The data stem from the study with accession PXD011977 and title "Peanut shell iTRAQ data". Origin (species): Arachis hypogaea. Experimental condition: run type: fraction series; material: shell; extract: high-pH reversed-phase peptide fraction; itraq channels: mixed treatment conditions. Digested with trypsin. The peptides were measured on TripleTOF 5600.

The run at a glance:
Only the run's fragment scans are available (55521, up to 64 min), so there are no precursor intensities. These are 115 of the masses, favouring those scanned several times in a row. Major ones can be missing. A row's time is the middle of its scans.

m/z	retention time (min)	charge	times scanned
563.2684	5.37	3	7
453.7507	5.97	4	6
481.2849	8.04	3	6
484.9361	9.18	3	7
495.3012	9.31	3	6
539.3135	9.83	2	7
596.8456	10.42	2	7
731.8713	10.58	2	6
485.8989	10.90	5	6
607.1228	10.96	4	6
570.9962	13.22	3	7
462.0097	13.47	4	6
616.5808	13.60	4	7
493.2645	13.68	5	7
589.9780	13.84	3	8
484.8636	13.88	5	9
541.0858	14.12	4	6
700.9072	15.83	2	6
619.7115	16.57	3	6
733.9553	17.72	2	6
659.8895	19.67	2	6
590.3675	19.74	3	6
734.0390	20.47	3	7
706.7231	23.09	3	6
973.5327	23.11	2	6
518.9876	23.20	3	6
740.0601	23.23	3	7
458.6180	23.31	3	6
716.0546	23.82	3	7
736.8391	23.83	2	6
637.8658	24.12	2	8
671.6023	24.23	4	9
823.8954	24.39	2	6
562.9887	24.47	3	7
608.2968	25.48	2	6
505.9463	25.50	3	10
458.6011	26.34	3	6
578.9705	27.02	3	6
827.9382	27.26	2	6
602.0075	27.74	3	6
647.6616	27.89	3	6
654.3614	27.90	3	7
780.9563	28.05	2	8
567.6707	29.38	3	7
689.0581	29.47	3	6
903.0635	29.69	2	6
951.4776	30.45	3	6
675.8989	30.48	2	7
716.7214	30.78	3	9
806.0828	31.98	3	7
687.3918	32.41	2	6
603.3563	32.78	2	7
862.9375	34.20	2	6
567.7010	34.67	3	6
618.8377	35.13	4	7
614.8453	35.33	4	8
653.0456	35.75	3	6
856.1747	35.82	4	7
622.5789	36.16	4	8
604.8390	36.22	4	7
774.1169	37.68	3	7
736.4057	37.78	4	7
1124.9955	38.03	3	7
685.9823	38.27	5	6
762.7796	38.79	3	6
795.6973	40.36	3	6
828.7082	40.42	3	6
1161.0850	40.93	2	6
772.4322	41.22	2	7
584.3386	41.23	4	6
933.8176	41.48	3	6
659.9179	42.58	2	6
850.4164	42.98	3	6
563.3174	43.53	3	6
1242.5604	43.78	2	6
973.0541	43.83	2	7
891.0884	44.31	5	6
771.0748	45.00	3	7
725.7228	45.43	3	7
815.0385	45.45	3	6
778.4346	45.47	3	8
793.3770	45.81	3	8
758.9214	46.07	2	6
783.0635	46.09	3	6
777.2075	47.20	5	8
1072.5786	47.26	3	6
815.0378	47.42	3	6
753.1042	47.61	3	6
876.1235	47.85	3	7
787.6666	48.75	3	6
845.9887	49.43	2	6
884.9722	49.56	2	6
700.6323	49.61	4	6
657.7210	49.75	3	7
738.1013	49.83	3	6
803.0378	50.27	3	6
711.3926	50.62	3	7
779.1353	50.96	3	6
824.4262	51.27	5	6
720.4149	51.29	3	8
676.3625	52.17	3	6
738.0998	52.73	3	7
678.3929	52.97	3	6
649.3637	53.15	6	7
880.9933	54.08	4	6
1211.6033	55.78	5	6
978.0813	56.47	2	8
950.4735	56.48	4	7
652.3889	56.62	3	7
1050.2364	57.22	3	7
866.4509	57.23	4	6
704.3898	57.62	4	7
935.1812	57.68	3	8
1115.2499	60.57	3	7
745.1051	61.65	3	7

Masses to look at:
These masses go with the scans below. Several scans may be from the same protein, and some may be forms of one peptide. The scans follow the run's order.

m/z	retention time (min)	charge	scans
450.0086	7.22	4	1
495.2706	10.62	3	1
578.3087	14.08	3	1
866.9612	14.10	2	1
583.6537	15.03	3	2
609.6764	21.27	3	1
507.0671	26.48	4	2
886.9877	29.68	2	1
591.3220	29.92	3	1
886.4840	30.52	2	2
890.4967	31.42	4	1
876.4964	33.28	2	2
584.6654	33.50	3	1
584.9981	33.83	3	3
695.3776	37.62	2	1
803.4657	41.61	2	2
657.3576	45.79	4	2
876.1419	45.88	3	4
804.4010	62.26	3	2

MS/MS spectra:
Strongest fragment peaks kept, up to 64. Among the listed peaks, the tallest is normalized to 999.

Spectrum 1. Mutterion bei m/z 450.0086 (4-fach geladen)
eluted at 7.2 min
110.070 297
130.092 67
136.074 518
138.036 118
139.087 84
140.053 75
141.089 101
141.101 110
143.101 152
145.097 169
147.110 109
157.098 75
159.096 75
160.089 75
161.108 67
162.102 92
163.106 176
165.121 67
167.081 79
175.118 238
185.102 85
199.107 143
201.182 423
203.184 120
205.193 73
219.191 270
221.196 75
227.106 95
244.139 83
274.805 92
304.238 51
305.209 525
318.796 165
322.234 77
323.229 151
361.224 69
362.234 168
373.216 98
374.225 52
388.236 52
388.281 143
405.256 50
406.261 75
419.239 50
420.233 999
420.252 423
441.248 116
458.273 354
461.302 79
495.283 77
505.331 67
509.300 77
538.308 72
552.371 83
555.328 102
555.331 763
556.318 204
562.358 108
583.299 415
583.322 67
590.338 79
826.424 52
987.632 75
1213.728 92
Peak identities:
- immonium Y, 136.074
- y1, 175.118
- y3, 361.224
- b1, 420.233
- y4-NH3, 441.248
- y4, 458.273
- y5-NH3, 538.308
- y5, 555.328
- b2, 583.299
- y6, 987.632
- y8, 1213.728
ID: (itraq8)-DYPEK(itraq8)PPSVR selected as M+1
Conf.: 0.99
Source protein: UBC core domain-containing protein (Ahy_A02g005656, A0A445E7J6)

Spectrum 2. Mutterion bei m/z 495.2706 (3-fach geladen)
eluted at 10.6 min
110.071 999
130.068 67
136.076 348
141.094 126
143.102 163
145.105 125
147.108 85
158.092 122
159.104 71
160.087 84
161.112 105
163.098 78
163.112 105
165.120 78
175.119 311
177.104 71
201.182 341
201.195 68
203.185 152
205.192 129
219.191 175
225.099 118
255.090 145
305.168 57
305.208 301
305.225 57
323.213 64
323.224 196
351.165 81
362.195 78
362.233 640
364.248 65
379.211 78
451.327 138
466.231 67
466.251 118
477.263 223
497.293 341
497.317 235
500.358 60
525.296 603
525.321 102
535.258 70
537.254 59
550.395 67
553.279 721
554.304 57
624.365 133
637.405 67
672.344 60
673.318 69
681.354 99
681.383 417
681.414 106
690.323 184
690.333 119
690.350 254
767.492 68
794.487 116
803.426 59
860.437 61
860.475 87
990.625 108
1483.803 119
Peak identities:
- immonium H, 110.071
- immonium Y, 136.076
- y1-NH3, 158.092
- y1, 175.119
- int(HS), 225.099
- b1, 362.233
- y3, 379.211
- a2, 497.293
- b2, 525.296
- y5-H2O, 535.258
- y5, 553.279
- b3, 624.365
- y6-NH3, 673.318
- b4, 681.383
- y6, 690.333
- y7, 803.426
- y8, 860.437
- prec, 1483.803
ID: (itraq8)-GYVGIHSSGFR
Conf.: 0.99
Source protein: RNA helicase (DS421_19g637290, A0A6B9V4W0)

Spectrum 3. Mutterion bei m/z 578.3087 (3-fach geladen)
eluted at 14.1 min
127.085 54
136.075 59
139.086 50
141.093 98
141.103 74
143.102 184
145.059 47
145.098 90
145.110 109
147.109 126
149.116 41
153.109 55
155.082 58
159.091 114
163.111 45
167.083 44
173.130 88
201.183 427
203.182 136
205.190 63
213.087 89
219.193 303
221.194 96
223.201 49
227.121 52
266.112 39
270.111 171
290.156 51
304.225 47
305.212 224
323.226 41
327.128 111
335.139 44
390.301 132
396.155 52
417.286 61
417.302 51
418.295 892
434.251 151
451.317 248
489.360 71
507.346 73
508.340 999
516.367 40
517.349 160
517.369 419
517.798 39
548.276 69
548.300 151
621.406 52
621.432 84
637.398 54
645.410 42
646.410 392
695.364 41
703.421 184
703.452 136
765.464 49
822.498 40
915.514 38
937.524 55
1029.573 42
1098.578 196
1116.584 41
Peak identities:
- immonium W, 159.091
- cleaved tag, 305.212
- b1, 434.251
- y1, 451.317
- b2, 548.300
- y2, 637.398
- b3, 695.364
ID: (itraq8)-ENFQSGEWK(itraq8)
Conf.: 0.90
Source protein: PheRS DNA binding domain-containing protein (Ahy_B03g068108, A0A445A8P6)

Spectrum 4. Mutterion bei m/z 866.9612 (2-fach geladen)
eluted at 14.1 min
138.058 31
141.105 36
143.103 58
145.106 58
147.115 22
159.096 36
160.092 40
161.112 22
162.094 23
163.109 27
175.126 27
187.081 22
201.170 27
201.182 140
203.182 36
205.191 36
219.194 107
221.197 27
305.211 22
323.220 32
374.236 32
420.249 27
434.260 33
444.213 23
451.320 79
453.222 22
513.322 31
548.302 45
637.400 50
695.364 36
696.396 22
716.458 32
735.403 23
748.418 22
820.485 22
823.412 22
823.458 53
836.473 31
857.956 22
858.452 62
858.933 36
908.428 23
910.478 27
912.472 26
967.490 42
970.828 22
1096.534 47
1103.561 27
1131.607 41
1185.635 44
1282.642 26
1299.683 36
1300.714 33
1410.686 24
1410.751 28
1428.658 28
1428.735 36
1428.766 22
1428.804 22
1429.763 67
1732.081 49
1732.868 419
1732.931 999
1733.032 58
The same neutral mass as scan 3, in a different charge state and at about the same time. Recurring here: that scan's b1, b2, b3, y1 and y2.
Peak identities:
- immonium W, 159.096
- b1, 434.260
- y1, 451.320
- b2, 548.302
- y2, 637.400
- b3, 695.364
- y3-H2O, 748.418
- b4, 823.412
- y4, 823.458
- prec-H2O(2+), 857.956
- prec-NH3(2+), 858.452
- y5, 910.478
- b6, 967.490
- b7, 1096.534
- y7, 1185.635
- y8-NH3, 1282.642
- y8, 1299.683
- prec, 1732.931
ID: (itraq8)-ENFQSGEWK(itraq8)
Conf.: 0.99
Source protein: PheRS DNA binding domain-containing protein (Ahy_B03g068108, A0A445A8P6)

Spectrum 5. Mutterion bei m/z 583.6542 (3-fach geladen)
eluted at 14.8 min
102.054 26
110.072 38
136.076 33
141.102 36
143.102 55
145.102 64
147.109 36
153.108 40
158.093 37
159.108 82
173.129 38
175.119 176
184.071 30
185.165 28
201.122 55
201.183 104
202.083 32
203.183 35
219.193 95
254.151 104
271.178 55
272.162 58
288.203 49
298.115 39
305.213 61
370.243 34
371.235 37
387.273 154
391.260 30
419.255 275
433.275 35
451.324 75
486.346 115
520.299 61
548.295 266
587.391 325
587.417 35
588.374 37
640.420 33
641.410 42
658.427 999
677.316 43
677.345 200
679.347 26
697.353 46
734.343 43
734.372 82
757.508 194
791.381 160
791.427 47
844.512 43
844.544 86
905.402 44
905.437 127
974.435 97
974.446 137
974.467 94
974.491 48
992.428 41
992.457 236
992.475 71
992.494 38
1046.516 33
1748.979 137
Peak identities:
- immonium E, 102.054
- y1-NH3, 158.093
- int(TV-CO), 173.129
- y1, 175.119
- int(NS-H2O), 184.071
- int(TV), 201.122
- int(NS), 202.083
- int(VAT-H2O), 254.151
- y2-NH3, 271.178
- int(VAT), 272.162
- y2, 288.203
- cleaved tag, 305.213
- y3-NH3, 370.243
- y3, 387.273
- a1, 391.260
- b1, 419.255
- y4, 486.346
- a2, 520.299
- b2, 548.295
- y5, 587.391
- y6-H2O, 640.420
- y6-NH3, 641.410
- y6, 658.427
- b3, 677.345
- b4, 734.372
- b5, 791.381
- y8, 844.512
- b6, 905.437
- b7-H2O, 974.446
- b7, 992.457
ID: (itraq8)-NEEGGNSVATVVLR
Conf.: 0.99
Source protein: CCT-theta (Ahy_A10g046958, A0A445B155)

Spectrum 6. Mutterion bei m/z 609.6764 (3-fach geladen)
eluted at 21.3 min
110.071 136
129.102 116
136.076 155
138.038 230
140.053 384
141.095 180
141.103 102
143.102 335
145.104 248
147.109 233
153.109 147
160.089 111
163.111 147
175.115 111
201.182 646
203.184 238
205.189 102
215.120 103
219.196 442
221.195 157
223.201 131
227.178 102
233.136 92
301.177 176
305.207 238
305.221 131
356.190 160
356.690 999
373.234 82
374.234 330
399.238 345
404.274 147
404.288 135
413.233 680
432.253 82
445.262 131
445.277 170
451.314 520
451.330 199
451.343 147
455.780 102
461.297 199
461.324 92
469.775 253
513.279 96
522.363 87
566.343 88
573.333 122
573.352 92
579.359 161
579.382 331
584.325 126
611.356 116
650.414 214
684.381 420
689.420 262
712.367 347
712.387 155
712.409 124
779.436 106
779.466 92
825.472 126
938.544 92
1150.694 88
Peak identities:
- b1, 404.288
- y1, 451.314
- b2, 461.297
- y2, 611.356
- b4, 689.420
- y10(2+), 712.367
ID: (itraq8)-VGIDLEEGVC(cam)K(itraq8)
Conf.: 0.65
Source protein: CCT-theta (Ahy_A10g046958, A0A445B155), if the peptide is right

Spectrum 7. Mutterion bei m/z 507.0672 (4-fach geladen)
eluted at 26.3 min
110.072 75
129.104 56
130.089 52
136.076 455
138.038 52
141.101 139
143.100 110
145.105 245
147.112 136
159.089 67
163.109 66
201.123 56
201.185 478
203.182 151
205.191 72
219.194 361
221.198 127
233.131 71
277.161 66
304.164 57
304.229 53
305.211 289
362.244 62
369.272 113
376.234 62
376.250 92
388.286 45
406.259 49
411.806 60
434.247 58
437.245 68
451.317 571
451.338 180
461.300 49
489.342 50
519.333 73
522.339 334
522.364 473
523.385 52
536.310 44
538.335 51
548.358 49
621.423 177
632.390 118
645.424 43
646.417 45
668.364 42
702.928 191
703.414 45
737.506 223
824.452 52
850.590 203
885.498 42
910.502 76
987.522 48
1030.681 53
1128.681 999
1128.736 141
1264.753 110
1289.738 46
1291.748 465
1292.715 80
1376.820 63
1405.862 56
Peak identities:
- immonium Y, 136.076
- cleaved tag, 305.211
- y1, 451.317
- y2, 522.364
- y3, 621.423
- b6(2+), 702.928
- b1, 737.506
- b2, 850.590
- b4, 1128.681
- b5, 1291.748
ID: (itraq8)-K(itraq8)LYDYLVAK(itraq8)
Conf.: 0.99
Source protein: Nucleolar protein 56 (Ahy_B05g075329, A0A444Z111)

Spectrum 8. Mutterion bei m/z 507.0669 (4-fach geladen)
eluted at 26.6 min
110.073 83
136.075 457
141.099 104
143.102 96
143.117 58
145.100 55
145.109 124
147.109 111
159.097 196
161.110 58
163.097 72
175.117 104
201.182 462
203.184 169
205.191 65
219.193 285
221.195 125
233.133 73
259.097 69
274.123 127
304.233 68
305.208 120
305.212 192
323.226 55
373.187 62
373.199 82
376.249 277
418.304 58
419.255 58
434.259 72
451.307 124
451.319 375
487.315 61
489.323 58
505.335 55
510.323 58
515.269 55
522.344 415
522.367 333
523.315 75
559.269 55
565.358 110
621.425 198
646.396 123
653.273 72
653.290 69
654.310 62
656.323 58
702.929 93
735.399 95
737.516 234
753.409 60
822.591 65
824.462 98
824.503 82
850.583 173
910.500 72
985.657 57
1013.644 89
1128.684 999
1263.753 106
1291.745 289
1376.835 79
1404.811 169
Same precursor as scan 7 and at about the same time. The peaks in common include scan 7's b1, b2, b4, b5, b6(2+), y1 and y3.
Peak identities:
- immonium Y, 136.075
- cleaved tag, 305.212
- y1, 451.319
- y2-NH3, 505.335
- y3, 621.425
- b6(2+), 702.929
- b1, 737.516
- a2, 822.591
- b2, 850.583
- a3, 985.657
- b3, 1013.644
- b4, 1128.684
- a5, 1263.753
- b5, 1291.745
- a6, 1376.835
- b6, 1404.811
ID: (itraq8)-K(itraq8)LYDYLVAK(itraq8)
Conf.: 0.99
Source protein: Nucleolar protein 56 (Ahy_B05g075329, A0A444Z111)

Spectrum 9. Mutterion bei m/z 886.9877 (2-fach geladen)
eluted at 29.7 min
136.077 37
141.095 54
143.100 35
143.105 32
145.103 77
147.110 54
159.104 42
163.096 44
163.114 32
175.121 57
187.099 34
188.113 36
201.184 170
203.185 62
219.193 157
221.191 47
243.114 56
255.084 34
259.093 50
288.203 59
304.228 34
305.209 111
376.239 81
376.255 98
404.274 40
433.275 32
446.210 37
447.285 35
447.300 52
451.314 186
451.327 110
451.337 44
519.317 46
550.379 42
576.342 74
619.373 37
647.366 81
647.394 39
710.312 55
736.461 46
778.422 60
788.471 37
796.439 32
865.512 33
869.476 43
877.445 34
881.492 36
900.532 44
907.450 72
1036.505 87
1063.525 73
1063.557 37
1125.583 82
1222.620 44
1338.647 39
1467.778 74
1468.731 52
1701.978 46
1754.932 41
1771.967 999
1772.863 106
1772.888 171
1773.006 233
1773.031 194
Peak identities:
- b1, 376.255
- b2, 447.285
- y1, 451.314
- y2, 550.379
- a4, 619.373
- b4, 647.366
- y3, 736.461
- b5, 778.422
- y4, 865.512
- b6, 907.450
- b7, 1036.505
- y6, 1125.583
ID: (itraq8)-AAEAMEEWVK(itraq8) selected as M+1
Conf.: 0.99
Source protein: UDP-arabinopyranose mutase (Ahy_A04g018072, A0A445DCU5)

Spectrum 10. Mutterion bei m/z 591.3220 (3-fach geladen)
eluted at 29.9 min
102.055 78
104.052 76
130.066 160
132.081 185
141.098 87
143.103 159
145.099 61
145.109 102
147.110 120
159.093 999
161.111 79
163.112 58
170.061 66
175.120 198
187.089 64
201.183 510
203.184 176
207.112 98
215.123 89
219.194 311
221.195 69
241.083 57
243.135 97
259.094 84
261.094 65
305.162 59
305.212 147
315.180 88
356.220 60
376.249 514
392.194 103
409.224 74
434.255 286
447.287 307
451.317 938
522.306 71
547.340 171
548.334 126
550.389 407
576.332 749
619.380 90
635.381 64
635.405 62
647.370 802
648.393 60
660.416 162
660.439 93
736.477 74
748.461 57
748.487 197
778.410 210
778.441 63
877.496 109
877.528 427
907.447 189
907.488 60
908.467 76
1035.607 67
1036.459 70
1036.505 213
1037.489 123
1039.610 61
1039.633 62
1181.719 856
Peak identities:
- immonium E, 102.055
- immonium M, 104.052
- immonium W, 159.093
- int(EE-H2O), 241.083
- int(EE), 259.094
- cleaved tag, 305.212
- b1, 376.249
- b2, 447.287
- y1, 451.317
- a3, 548.334
- y2, 550.389
- b3, 576.332
- b4, 647.370
- y3, 736.477
- b5, 778.410
- b6, 907.447
- b7, 1036.505
ID: (itraq8)-AAEAMEEWVK(itraq8)
Conf.: 0.99
Source protein: UDP-arabinopyranose mutase (Ahy_A04g018072, A0A445DCU5)

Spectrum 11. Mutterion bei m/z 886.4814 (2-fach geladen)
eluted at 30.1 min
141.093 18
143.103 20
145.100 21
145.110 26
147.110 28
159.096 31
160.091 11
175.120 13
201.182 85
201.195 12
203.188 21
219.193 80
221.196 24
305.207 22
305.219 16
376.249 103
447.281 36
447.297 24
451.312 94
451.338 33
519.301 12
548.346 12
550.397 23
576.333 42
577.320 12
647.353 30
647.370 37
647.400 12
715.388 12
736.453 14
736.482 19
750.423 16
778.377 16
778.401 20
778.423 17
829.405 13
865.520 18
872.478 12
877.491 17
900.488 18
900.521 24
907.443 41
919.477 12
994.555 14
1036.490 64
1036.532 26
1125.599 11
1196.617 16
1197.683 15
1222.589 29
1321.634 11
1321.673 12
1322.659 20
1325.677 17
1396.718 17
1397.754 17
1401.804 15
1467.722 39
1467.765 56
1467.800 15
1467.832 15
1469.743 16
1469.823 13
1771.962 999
Same neutral mass as scan 10, at another charge and at about the same time. Recurring here: scan 10's b2, b3, b4, b5, b6, b7, y1 and y2.
Peak identities:
- b1, 376.249
- b2, 447.281
- y1, 451.312
- y2, 550.397
- b3, 576.333
- b4, 647.370
- y3, 736.453
- b5, 778.401
- y4, 865.520
- b6, 907.443
- y5, 994.555
- b7, 1036.490
- y6, 1125.599
- y7, 1196.617
- b8, 1222.589
- b9, 1321.634
- y8, 1325.677
- y9, 1396.718
- prec, 1771.962
ID: (itraq8)-AAEAMEEWVK(itraq8)
Conf.: 0.99
Source protein: UDP-arabinopyranose mutase (Ahy_A04g018072, A0A445DCU5)

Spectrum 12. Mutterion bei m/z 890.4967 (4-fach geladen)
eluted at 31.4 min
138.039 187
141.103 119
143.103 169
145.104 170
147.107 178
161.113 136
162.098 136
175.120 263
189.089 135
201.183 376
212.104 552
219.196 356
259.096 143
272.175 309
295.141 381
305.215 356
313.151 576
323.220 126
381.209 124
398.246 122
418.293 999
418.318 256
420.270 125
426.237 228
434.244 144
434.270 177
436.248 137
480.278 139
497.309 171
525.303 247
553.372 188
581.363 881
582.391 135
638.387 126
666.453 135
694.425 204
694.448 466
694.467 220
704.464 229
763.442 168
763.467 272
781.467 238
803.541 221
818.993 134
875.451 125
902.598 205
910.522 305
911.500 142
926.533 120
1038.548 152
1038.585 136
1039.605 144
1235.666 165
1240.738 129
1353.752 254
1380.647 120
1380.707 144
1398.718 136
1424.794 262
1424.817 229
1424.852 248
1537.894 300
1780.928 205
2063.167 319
Peak identities: none made
ID: no peptide assigned

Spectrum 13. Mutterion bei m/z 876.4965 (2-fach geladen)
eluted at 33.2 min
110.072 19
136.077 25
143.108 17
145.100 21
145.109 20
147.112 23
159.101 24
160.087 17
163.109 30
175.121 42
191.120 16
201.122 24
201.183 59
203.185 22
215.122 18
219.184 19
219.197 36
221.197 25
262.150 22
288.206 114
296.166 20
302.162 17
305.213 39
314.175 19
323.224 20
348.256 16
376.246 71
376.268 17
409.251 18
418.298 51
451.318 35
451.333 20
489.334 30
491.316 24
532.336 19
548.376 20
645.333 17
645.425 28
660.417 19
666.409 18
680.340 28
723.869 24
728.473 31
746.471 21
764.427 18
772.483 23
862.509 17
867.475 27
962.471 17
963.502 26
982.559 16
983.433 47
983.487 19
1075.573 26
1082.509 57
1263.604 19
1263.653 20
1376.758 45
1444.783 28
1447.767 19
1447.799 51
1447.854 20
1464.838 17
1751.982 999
Peak identities:
- y1, 175.121
- y2, 288.206
- cleaved tag, 305.213
- a1, 348.256
- b1, 376.246
- b2, 489.334
- a3, 548.376
- b5-H2O, 772.483
- prec-H2O(2+), 867.475
- y9, 962.471
- y10, 1075.573
- y12, 1263.653
- y13, 1376.758
- b12-NH3, 1447.767
- prec, 1751.982
ID: (itraq8)-ALSTLSSISQGDLR
Conf.: 0.90
Source protein: AAA+ ATPase domain-containing protein (Ahy_A07g033764, A0A445CA11)

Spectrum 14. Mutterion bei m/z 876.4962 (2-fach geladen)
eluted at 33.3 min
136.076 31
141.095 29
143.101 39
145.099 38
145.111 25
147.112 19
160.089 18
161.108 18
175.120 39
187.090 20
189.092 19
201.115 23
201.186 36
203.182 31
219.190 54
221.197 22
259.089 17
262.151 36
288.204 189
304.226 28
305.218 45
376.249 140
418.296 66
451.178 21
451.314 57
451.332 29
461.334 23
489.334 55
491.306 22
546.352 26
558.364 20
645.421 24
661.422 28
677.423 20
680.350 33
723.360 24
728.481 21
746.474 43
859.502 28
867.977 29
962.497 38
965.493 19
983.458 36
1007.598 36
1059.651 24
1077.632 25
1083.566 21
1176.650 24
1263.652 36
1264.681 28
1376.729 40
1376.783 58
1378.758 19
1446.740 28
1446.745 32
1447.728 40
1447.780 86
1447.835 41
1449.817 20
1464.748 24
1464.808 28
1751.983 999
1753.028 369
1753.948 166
The same precursor as scan 13 and at about the same time. Recurring here: that scan's b1, b2, y1, y2, y12 and y13.
Peak identities:
- y1, 175.120
- y2, 288.204
- b1, 376.249
- a2, 461.334
- b2, 489.334
- b3-H2O, 558.364
- b4, 677.423
- y13-NH3(2+), 680.350
- b6-H2O, 859.502
- prec-NH3(2+), 867.977
- y9, 962.497
- b8-H2O, 1059.651
- b8, 1077.632
- y12, 1263.652
- y13, 1376.729
- b12-NH3, 1447.780
- b12, 1464.808
- prec, 1751.983
ID: (itraq8)-ALSTLSSISQGDLR
Conf.: 0.99
Source protein: AAA+ ATPase domain-containing protein (Ahy_A07g033764, A0A445CA11)

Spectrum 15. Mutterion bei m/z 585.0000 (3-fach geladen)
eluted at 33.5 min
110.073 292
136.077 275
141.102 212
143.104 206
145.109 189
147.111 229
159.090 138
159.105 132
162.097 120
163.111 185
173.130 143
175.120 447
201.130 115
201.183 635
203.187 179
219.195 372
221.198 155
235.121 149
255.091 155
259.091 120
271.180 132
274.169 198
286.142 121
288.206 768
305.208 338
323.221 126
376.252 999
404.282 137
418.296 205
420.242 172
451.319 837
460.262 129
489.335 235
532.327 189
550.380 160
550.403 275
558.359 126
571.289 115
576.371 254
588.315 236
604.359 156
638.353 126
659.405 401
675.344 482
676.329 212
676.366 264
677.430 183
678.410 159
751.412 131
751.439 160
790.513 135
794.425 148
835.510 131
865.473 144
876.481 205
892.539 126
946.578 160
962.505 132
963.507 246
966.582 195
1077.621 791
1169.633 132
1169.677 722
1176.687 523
Peak identities:
- y1, 175.120
- y2-NH3, 271.180
- y5-NH3(2+), 286.142
- y2, 288.206
- b1, 376.252
- y4, 460.262
- b2, 489.335
- b3-H2O, 558.359
- y5-NH3, 571.289
- b3, 576.371
- y5, 588.315
- b4-H2O, 659.405
- y6, 675.344
- b4, 677.430
- b5, 790.513
- b7-H2O, 946.578
- y9, 962.505
- y9 M+1, 963.507
ID: (itraq8)-ALSTLSSISQGDLR selected as M+1
Conf.: 0.99
Source protein: AAA+ ATPase domain-containing protein (Ahy_A07g033764, A0A445CA11)

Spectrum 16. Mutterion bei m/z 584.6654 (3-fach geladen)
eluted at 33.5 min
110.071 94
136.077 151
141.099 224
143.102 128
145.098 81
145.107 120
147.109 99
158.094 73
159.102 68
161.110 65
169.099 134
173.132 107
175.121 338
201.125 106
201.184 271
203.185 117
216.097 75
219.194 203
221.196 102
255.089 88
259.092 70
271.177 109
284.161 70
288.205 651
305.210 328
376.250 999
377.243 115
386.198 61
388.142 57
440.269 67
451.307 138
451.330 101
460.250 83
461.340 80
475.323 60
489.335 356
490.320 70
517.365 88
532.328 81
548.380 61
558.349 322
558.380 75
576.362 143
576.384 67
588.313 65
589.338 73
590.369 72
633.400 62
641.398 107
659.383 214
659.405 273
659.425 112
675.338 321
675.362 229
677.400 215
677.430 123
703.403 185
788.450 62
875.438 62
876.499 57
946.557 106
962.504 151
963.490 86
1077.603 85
Same neutral mass as scan 14, at another charge and at about the same time. Shared peaks include scan 14's b1, b2, y1, y2 and y9.
Peak identities:
- y1-NH3, 158.094
- y1, 175.121
- int(LS), 201.125
- int(SQ), 216.097
- y2-NH3, 271.177
- y2, 288.205
- b1, 376.250
- y3-NH3, 386.198
- y4, 460.250
- a2, 461.340
- b2, 489.335
- a3, 548.380
- b3-H2O, 558.349
- b3, 576.362
- y5, 588.313
- b4-H2O, 659.405
- y6, 675.338
- prec(2+), 876.499
- b7-H2O, 946.557
- y9, 962.504
ID: (itraq8)-ALSTLSSISQGDLR
Conf.: 0.99
Source protein: AAA+ ATPase domain-containing protein (Ahy_A07g033764, A0A445CA11)

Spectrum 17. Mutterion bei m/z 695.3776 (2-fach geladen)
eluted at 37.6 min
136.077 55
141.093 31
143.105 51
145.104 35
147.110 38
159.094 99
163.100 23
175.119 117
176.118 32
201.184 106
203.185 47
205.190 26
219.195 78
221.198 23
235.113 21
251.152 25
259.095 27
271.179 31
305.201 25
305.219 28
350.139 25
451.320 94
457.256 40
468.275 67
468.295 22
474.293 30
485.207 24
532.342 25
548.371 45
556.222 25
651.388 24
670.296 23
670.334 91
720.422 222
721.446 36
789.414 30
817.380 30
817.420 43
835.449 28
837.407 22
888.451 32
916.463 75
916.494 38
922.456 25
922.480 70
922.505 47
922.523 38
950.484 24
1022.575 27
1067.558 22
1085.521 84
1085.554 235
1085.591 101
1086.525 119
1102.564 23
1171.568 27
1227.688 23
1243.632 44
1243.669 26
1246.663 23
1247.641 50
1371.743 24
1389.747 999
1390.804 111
Peak identities:
- immonium Y, 136.077
- immonium W, 159.094
- y1, 175.119
- y2-NH3, 271.179
- y3-NH3, 457.256
- b1, 468.275
- b3, 670.334
- y5, 720.422
- y6, 835.449
- b5, 916.463
- y7, 922.480
- b6, 1102.564
- prec, 1389.747
ID: (itraq8)-YSDFVWLR
Conf.: 0.99
Source protein: PX domain-containing protein (Ahy_A02g005642, A0A445E7D1)

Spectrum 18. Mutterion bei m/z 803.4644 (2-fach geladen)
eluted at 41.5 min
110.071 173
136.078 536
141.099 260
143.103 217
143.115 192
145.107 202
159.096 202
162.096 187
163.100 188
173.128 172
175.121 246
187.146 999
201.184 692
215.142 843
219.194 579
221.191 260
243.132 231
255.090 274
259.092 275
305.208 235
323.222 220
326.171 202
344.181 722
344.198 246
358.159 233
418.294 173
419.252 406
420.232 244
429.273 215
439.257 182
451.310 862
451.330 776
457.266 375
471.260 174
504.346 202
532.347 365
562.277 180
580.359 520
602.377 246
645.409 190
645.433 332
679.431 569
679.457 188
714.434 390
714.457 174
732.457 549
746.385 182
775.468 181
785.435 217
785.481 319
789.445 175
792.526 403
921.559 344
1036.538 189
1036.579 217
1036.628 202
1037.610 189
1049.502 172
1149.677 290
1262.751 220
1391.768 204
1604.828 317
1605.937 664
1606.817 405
Peak identities:
- a2, 187.146
- b2, 215.142
- b3-H2O, 326.171
- b3, 344.181
- int(LDE), 358.159
- a4, 429.273
- b4-H2O, 439.257
- y1, 451.310
- b4, 457.266
- y2, 580.359
- y3, 679.431
- y4, 792.526
- y5, 921.559
- y6, 1036.579
- y7, 1149.677
- y8, 1262.751
- y9, 1391.768
ID: TIEILDELVEK(itraq8)
Conf.: 0.99
Source protein: CCT-theta (Ahy_A10g046958, A0A445B155)

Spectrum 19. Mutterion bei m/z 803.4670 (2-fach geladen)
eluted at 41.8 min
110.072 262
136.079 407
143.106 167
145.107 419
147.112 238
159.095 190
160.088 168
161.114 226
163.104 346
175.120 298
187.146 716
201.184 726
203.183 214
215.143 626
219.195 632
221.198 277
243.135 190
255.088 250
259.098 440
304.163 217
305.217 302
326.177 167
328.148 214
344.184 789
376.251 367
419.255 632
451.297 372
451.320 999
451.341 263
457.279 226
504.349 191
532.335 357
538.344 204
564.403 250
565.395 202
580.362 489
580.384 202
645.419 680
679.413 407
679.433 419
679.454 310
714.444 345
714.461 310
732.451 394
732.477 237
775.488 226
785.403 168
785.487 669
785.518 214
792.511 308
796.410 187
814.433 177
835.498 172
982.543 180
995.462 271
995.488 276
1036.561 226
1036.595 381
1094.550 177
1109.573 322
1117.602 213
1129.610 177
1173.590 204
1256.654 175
The same precursor as scan 18 and at about the same time. Shared peaks include scan 18's b2, b3, y1, y2, y3, y4 and y6.
Peak identities:
- a2, 187.146
- b2, 215.143
- cleaved tag, 305.217
- b3-H2O, 326.177
- b3, 344.184
- y1, 451.320
- y2, 580.362
- y3, 679.433
- y4-NH3, 775.488
- y4, 792.511
- b7-H2O, 796.410
- b7, 814.433
- y6, 1036.595
ID: TIEILDELVEK(itraq8)
Conf.: 0.99
Source protein: CCT-theta (Ahy_A10g046958, A0A445B155)

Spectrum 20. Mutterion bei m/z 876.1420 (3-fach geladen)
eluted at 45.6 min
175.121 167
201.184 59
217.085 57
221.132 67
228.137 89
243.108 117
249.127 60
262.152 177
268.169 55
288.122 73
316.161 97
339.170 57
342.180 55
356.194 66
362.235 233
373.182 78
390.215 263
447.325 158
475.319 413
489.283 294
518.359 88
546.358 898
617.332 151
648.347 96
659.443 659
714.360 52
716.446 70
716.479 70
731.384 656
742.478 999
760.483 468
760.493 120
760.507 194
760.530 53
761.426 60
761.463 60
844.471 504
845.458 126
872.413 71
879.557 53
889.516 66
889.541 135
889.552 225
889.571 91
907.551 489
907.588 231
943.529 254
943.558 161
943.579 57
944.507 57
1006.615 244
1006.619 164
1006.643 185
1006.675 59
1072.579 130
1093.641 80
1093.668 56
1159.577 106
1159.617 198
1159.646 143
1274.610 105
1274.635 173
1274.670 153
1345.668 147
Peak identities:
- y1, 175.121
- int(TF-CO), 221.132
- int(LN), 228.137
- int(NQ), 243.108
- int(TF), 249.127
- y2, 262.152
- int(TAD), 288.122
- int(NQV), 342.180
- int(LNQ), 356.194
- b1, 362.235
- y3-NH3, 373.182
- y3, 390.215
- a2, 447.325
- b2, 475.319
- y4, 489.283
- a3, 518.359
- b3, 546.358
- y5, 617.332
- b4, 659.443
- y6-NH3, 714.360
- y6, 731.384
- b5-H2O, 742.478
- b5, 760.483
- y7, 844.471
- b6-H2O, 889.541
- b6, 907.551
- y8, 943.529
- b7, 1006.619
- y9, 1072.579
- b8, 1093.668
- y10, 1159.617
- y11, 1274.635
- y12, 1345.668
ID: (itraq8)-GLAITFVSSTADSEVLNQVQSR
Conf.: 0.99
Source protein: RNA helicase (DS421_19g637290, A0A6B9V4W0)

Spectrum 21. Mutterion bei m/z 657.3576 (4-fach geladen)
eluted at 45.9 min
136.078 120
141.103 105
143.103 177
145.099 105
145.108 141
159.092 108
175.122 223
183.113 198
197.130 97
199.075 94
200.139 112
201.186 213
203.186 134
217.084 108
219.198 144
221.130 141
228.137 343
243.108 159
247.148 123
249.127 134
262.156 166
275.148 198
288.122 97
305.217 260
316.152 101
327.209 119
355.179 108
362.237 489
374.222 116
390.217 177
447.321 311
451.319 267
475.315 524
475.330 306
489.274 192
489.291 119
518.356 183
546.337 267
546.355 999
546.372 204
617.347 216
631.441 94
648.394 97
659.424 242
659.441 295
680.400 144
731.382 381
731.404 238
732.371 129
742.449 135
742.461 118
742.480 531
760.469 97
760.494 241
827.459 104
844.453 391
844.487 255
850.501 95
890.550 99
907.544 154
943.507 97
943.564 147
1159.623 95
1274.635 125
Same neutral mass as scan 20, in a different charge state and at about the same time. Shared peaks include scan 20's y2, y3, y4, y5, y6, y7, y10 and y11.
Peak identities:
- y1, 175.122
- int(SE), 217.084
- int(NQ), 243.108
- y2, 262.156
- int(TAD), 288.122
- int(SEV), 316.152
- b1, 362.237
- y3, 390.217
- a2, 447.321
- b2, 475.315
- y4, 489.274
- a3, 518.356
- b3, 546.355
- y5, 617.347
- b4, 659.441
- y6, 731.382
- b5-H2O, 742.480
- b5, 760.494
- y7, 844.453
- b6, 907.544
- y10, 1159.623
- y11, 1274.635
ID: (itraq8)-GLAITFVSSTADSEVLNQVQSR
Conf.: 0.99
Source protein: RNA helicase (DS421_19g637290, A0A6B9V4W0)

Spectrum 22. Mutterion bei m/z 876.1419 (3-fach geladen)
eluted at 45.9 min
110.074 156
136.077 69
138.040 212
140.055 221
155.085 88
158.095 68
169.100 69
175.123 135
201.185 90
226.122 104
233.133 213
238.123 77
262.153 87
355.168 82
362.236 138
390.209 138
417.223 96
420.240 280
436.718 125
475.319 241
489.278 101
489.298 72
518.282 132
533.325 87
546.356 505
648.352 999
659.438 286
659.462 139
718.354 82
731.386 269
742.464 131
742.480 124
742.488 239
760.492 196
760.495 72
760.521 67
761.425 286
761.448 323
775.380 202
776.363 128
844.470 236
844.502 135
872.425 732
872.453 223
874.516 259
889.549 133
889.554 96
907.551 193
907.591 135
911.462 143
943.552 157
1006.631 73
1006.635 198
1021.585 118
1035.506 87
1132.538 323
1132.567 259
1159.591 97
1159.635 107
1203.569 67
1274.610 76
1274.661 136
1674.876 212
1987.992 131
Same precursor as scan 20 and at about the same time. Recurring here: that scan's b6, b7, y2, y3, y4, y6, y7 and y11.
Peak identities:
- y1-NH3, 158.095
- y2, 262.153
- b1, 362.236
- y3, 390.209
- b2, 475.319
- y4, 489.278
- b3, 546.356
- b4, 659.438
- y6, 731.386
- b5-H2O, 742.480
- b5, 760.492
- y7, 844.470
- b6-H2O, 889.549
- b6, 907.551
- b7, 1006.631
- y10, 1159.591
- y11, 1274.610
ID: (itraq8)-GLAITFVSSTADSEVLNQVQSR
Conf.: 0.99
Source protein: RNA helicase (DS421_19g637290, A0A6B9V4W0)

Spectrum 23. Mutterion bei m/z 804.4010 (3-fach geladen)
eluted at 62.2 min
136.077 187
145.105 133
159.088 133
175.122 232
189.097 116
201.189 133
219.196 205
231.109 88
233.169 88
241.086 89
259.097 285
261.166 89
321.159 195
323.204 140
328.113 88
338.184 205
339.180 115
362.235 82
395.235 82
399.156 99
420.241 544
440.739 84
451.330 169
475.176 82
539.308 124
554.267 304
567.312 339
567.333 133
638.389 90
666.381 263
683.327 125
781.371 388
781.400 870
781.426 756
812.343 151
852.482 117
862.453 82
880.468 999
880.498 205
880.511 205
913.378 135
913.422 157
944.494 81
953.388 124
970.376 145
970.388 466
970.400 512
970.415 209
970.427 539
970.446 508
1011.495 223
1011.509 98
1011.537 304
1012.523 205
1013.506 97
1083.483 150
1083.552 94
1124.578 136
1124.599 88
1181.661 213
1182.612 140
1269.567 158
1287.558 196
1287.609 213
Peak identities:
- immonium Y, 136.077
- y1, 175.122
- y2-NH3, 321.159
- y2, 338.184
- b1, 420.241
- a2, 539.308
- y4, 554.267
- b2, 567.312
- a3, 638.389
- b3, 666.381
- b4, 781.400
- y6, 812.343
- a5, 852.482
- b5-H2O, 862.453
- b5, 880.468
- y7, 913.378
- y8-NH3, 953.388
- y8, 970.415
- b6, 1011.509
- y9, 1083.483
- b7, 1124.599
- y11-H2O, 1269.567
- y11, 1287.609
ID: (itraq8)-DFVDVMLGFLGTEESEYR
Conf.: 0.99
Source protein: Cytochrome P450 (Ahy_B03g063473, A0A444ZXC5)

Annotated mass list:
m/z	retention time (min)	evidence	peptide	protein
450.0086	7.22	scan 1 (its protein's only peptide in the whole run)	(itraq8)-DYPEK(itraq8)PPSVR selected as M+1	UBC core domain-containing protein (A0A445E7J6) (rests on one peptide)
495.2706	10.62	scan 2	(itraq8)-GYVGIHSSGFR	RNA helicase (A0A6B9V4W0)
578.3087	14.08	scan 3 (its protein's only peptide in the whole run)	(itraq8)-ENFQSGEWK(itraq8)	PheRS DNA binding domain-containing protein (A0A445A8P6) (rests on one peptide)
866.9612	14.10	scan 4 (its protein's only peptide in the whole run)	(itraq8)-ENFQSGEWK(itraq8)	PheRS DNA binding domain-containing protein (A0A445A8P6) (rests on one peptide)
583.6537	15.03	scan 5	(itraq8)-NEEGGNSVATVVLR	CCT-theta (A0A445B155)
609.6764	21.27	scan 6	(itraq8)-VGIDLEEGVC(cam)K(itraq8) (uncertain)	CCT-theta (A0A445B155), if the peptide is right
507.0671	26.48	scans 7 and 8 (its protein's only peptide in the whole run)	(itraq8)-K(itraq8)LYDYLVAK(itraq8)	Nucleolar protein 56 (A0A444Z111) (rests on one peptide)
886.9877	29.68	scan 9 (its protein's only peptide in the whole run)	(itraq8)-AAEAMEEWVK(itraq8) selected as M+1	UDP-arabinopyranose mutase (A0A445DCU5) (rests on one peptide)
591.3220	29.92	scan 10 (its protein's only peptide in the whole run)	(itraq8)-AAEAMEEWVK(itraq8)	UDP-arabinopyranose mutase (A0A445DCU5) (rests on one peptide)
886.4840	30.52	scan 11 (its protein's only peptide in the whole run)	(itraq8)-AAEAMEEWVK(itraq8)	UDP-arabinopyranose mutase (A0A445DCU5) (rests on one peptide)
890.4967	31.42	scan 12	no label	-
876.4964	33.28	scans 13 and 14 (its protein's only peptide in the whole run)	(itraq8)-ALSTLSSISQGDLR	AAA+ ATPase domain-containing protein (A0A445CA11) (rests on one peptide)
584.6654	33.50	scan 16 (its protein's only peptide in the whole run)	(itraq8)-ALSTLSSISQGDLR	AAA+ ATPase domain-containing protein (A0A445CA11) (rests on one peptide)
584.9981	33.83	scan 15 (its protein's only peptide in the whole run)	(itraq8)-ALSTLSSISQGDLR selected as M+1	AAA+ ATPase domain-containing protein (A0A445CA11) (rests on one peptide)
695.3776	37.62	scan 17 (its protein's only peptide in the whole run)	(itraq8)-YSDFVWLR	PX domain-containing protein (A0A445E7D1) (rests on one peptide)
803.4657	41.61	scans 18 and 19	TIEILDELVEK(itraq8)	CCT-theta (A0A445B155)
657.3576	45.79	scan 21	(itraq8)-GLAITFVSSTADSEVLNQVQSR	RNA helicase (A0A6B9V4W0)
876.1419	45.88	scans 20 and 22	(itraq8)-GLAITFVSSTADSEVLNQVQSR	RNA helicase (A0A6B9V4W0)
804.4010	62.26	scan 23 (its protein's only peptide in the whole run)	(itraq8)-DFVDVMLGFLGTEESEYR	Cytochrome P450 (A0A444ZXC5) (rests on one peptide)

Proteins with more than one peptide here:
- Scans 2, 20, 21 and 22: 2 peptides of RNA helicase (DS421_19g637290, A0A6B9V4W0). These scans cover residues 107-117 and 454-475 of its 495 residues.
- Scans 5, 18 and 19: 2 peptides of CCT-theta (Ahy_A10g046958, A0A445B155). These scans cover residues 140-150 and 369-382 of its 547 residues. Scan 6 may belong here too.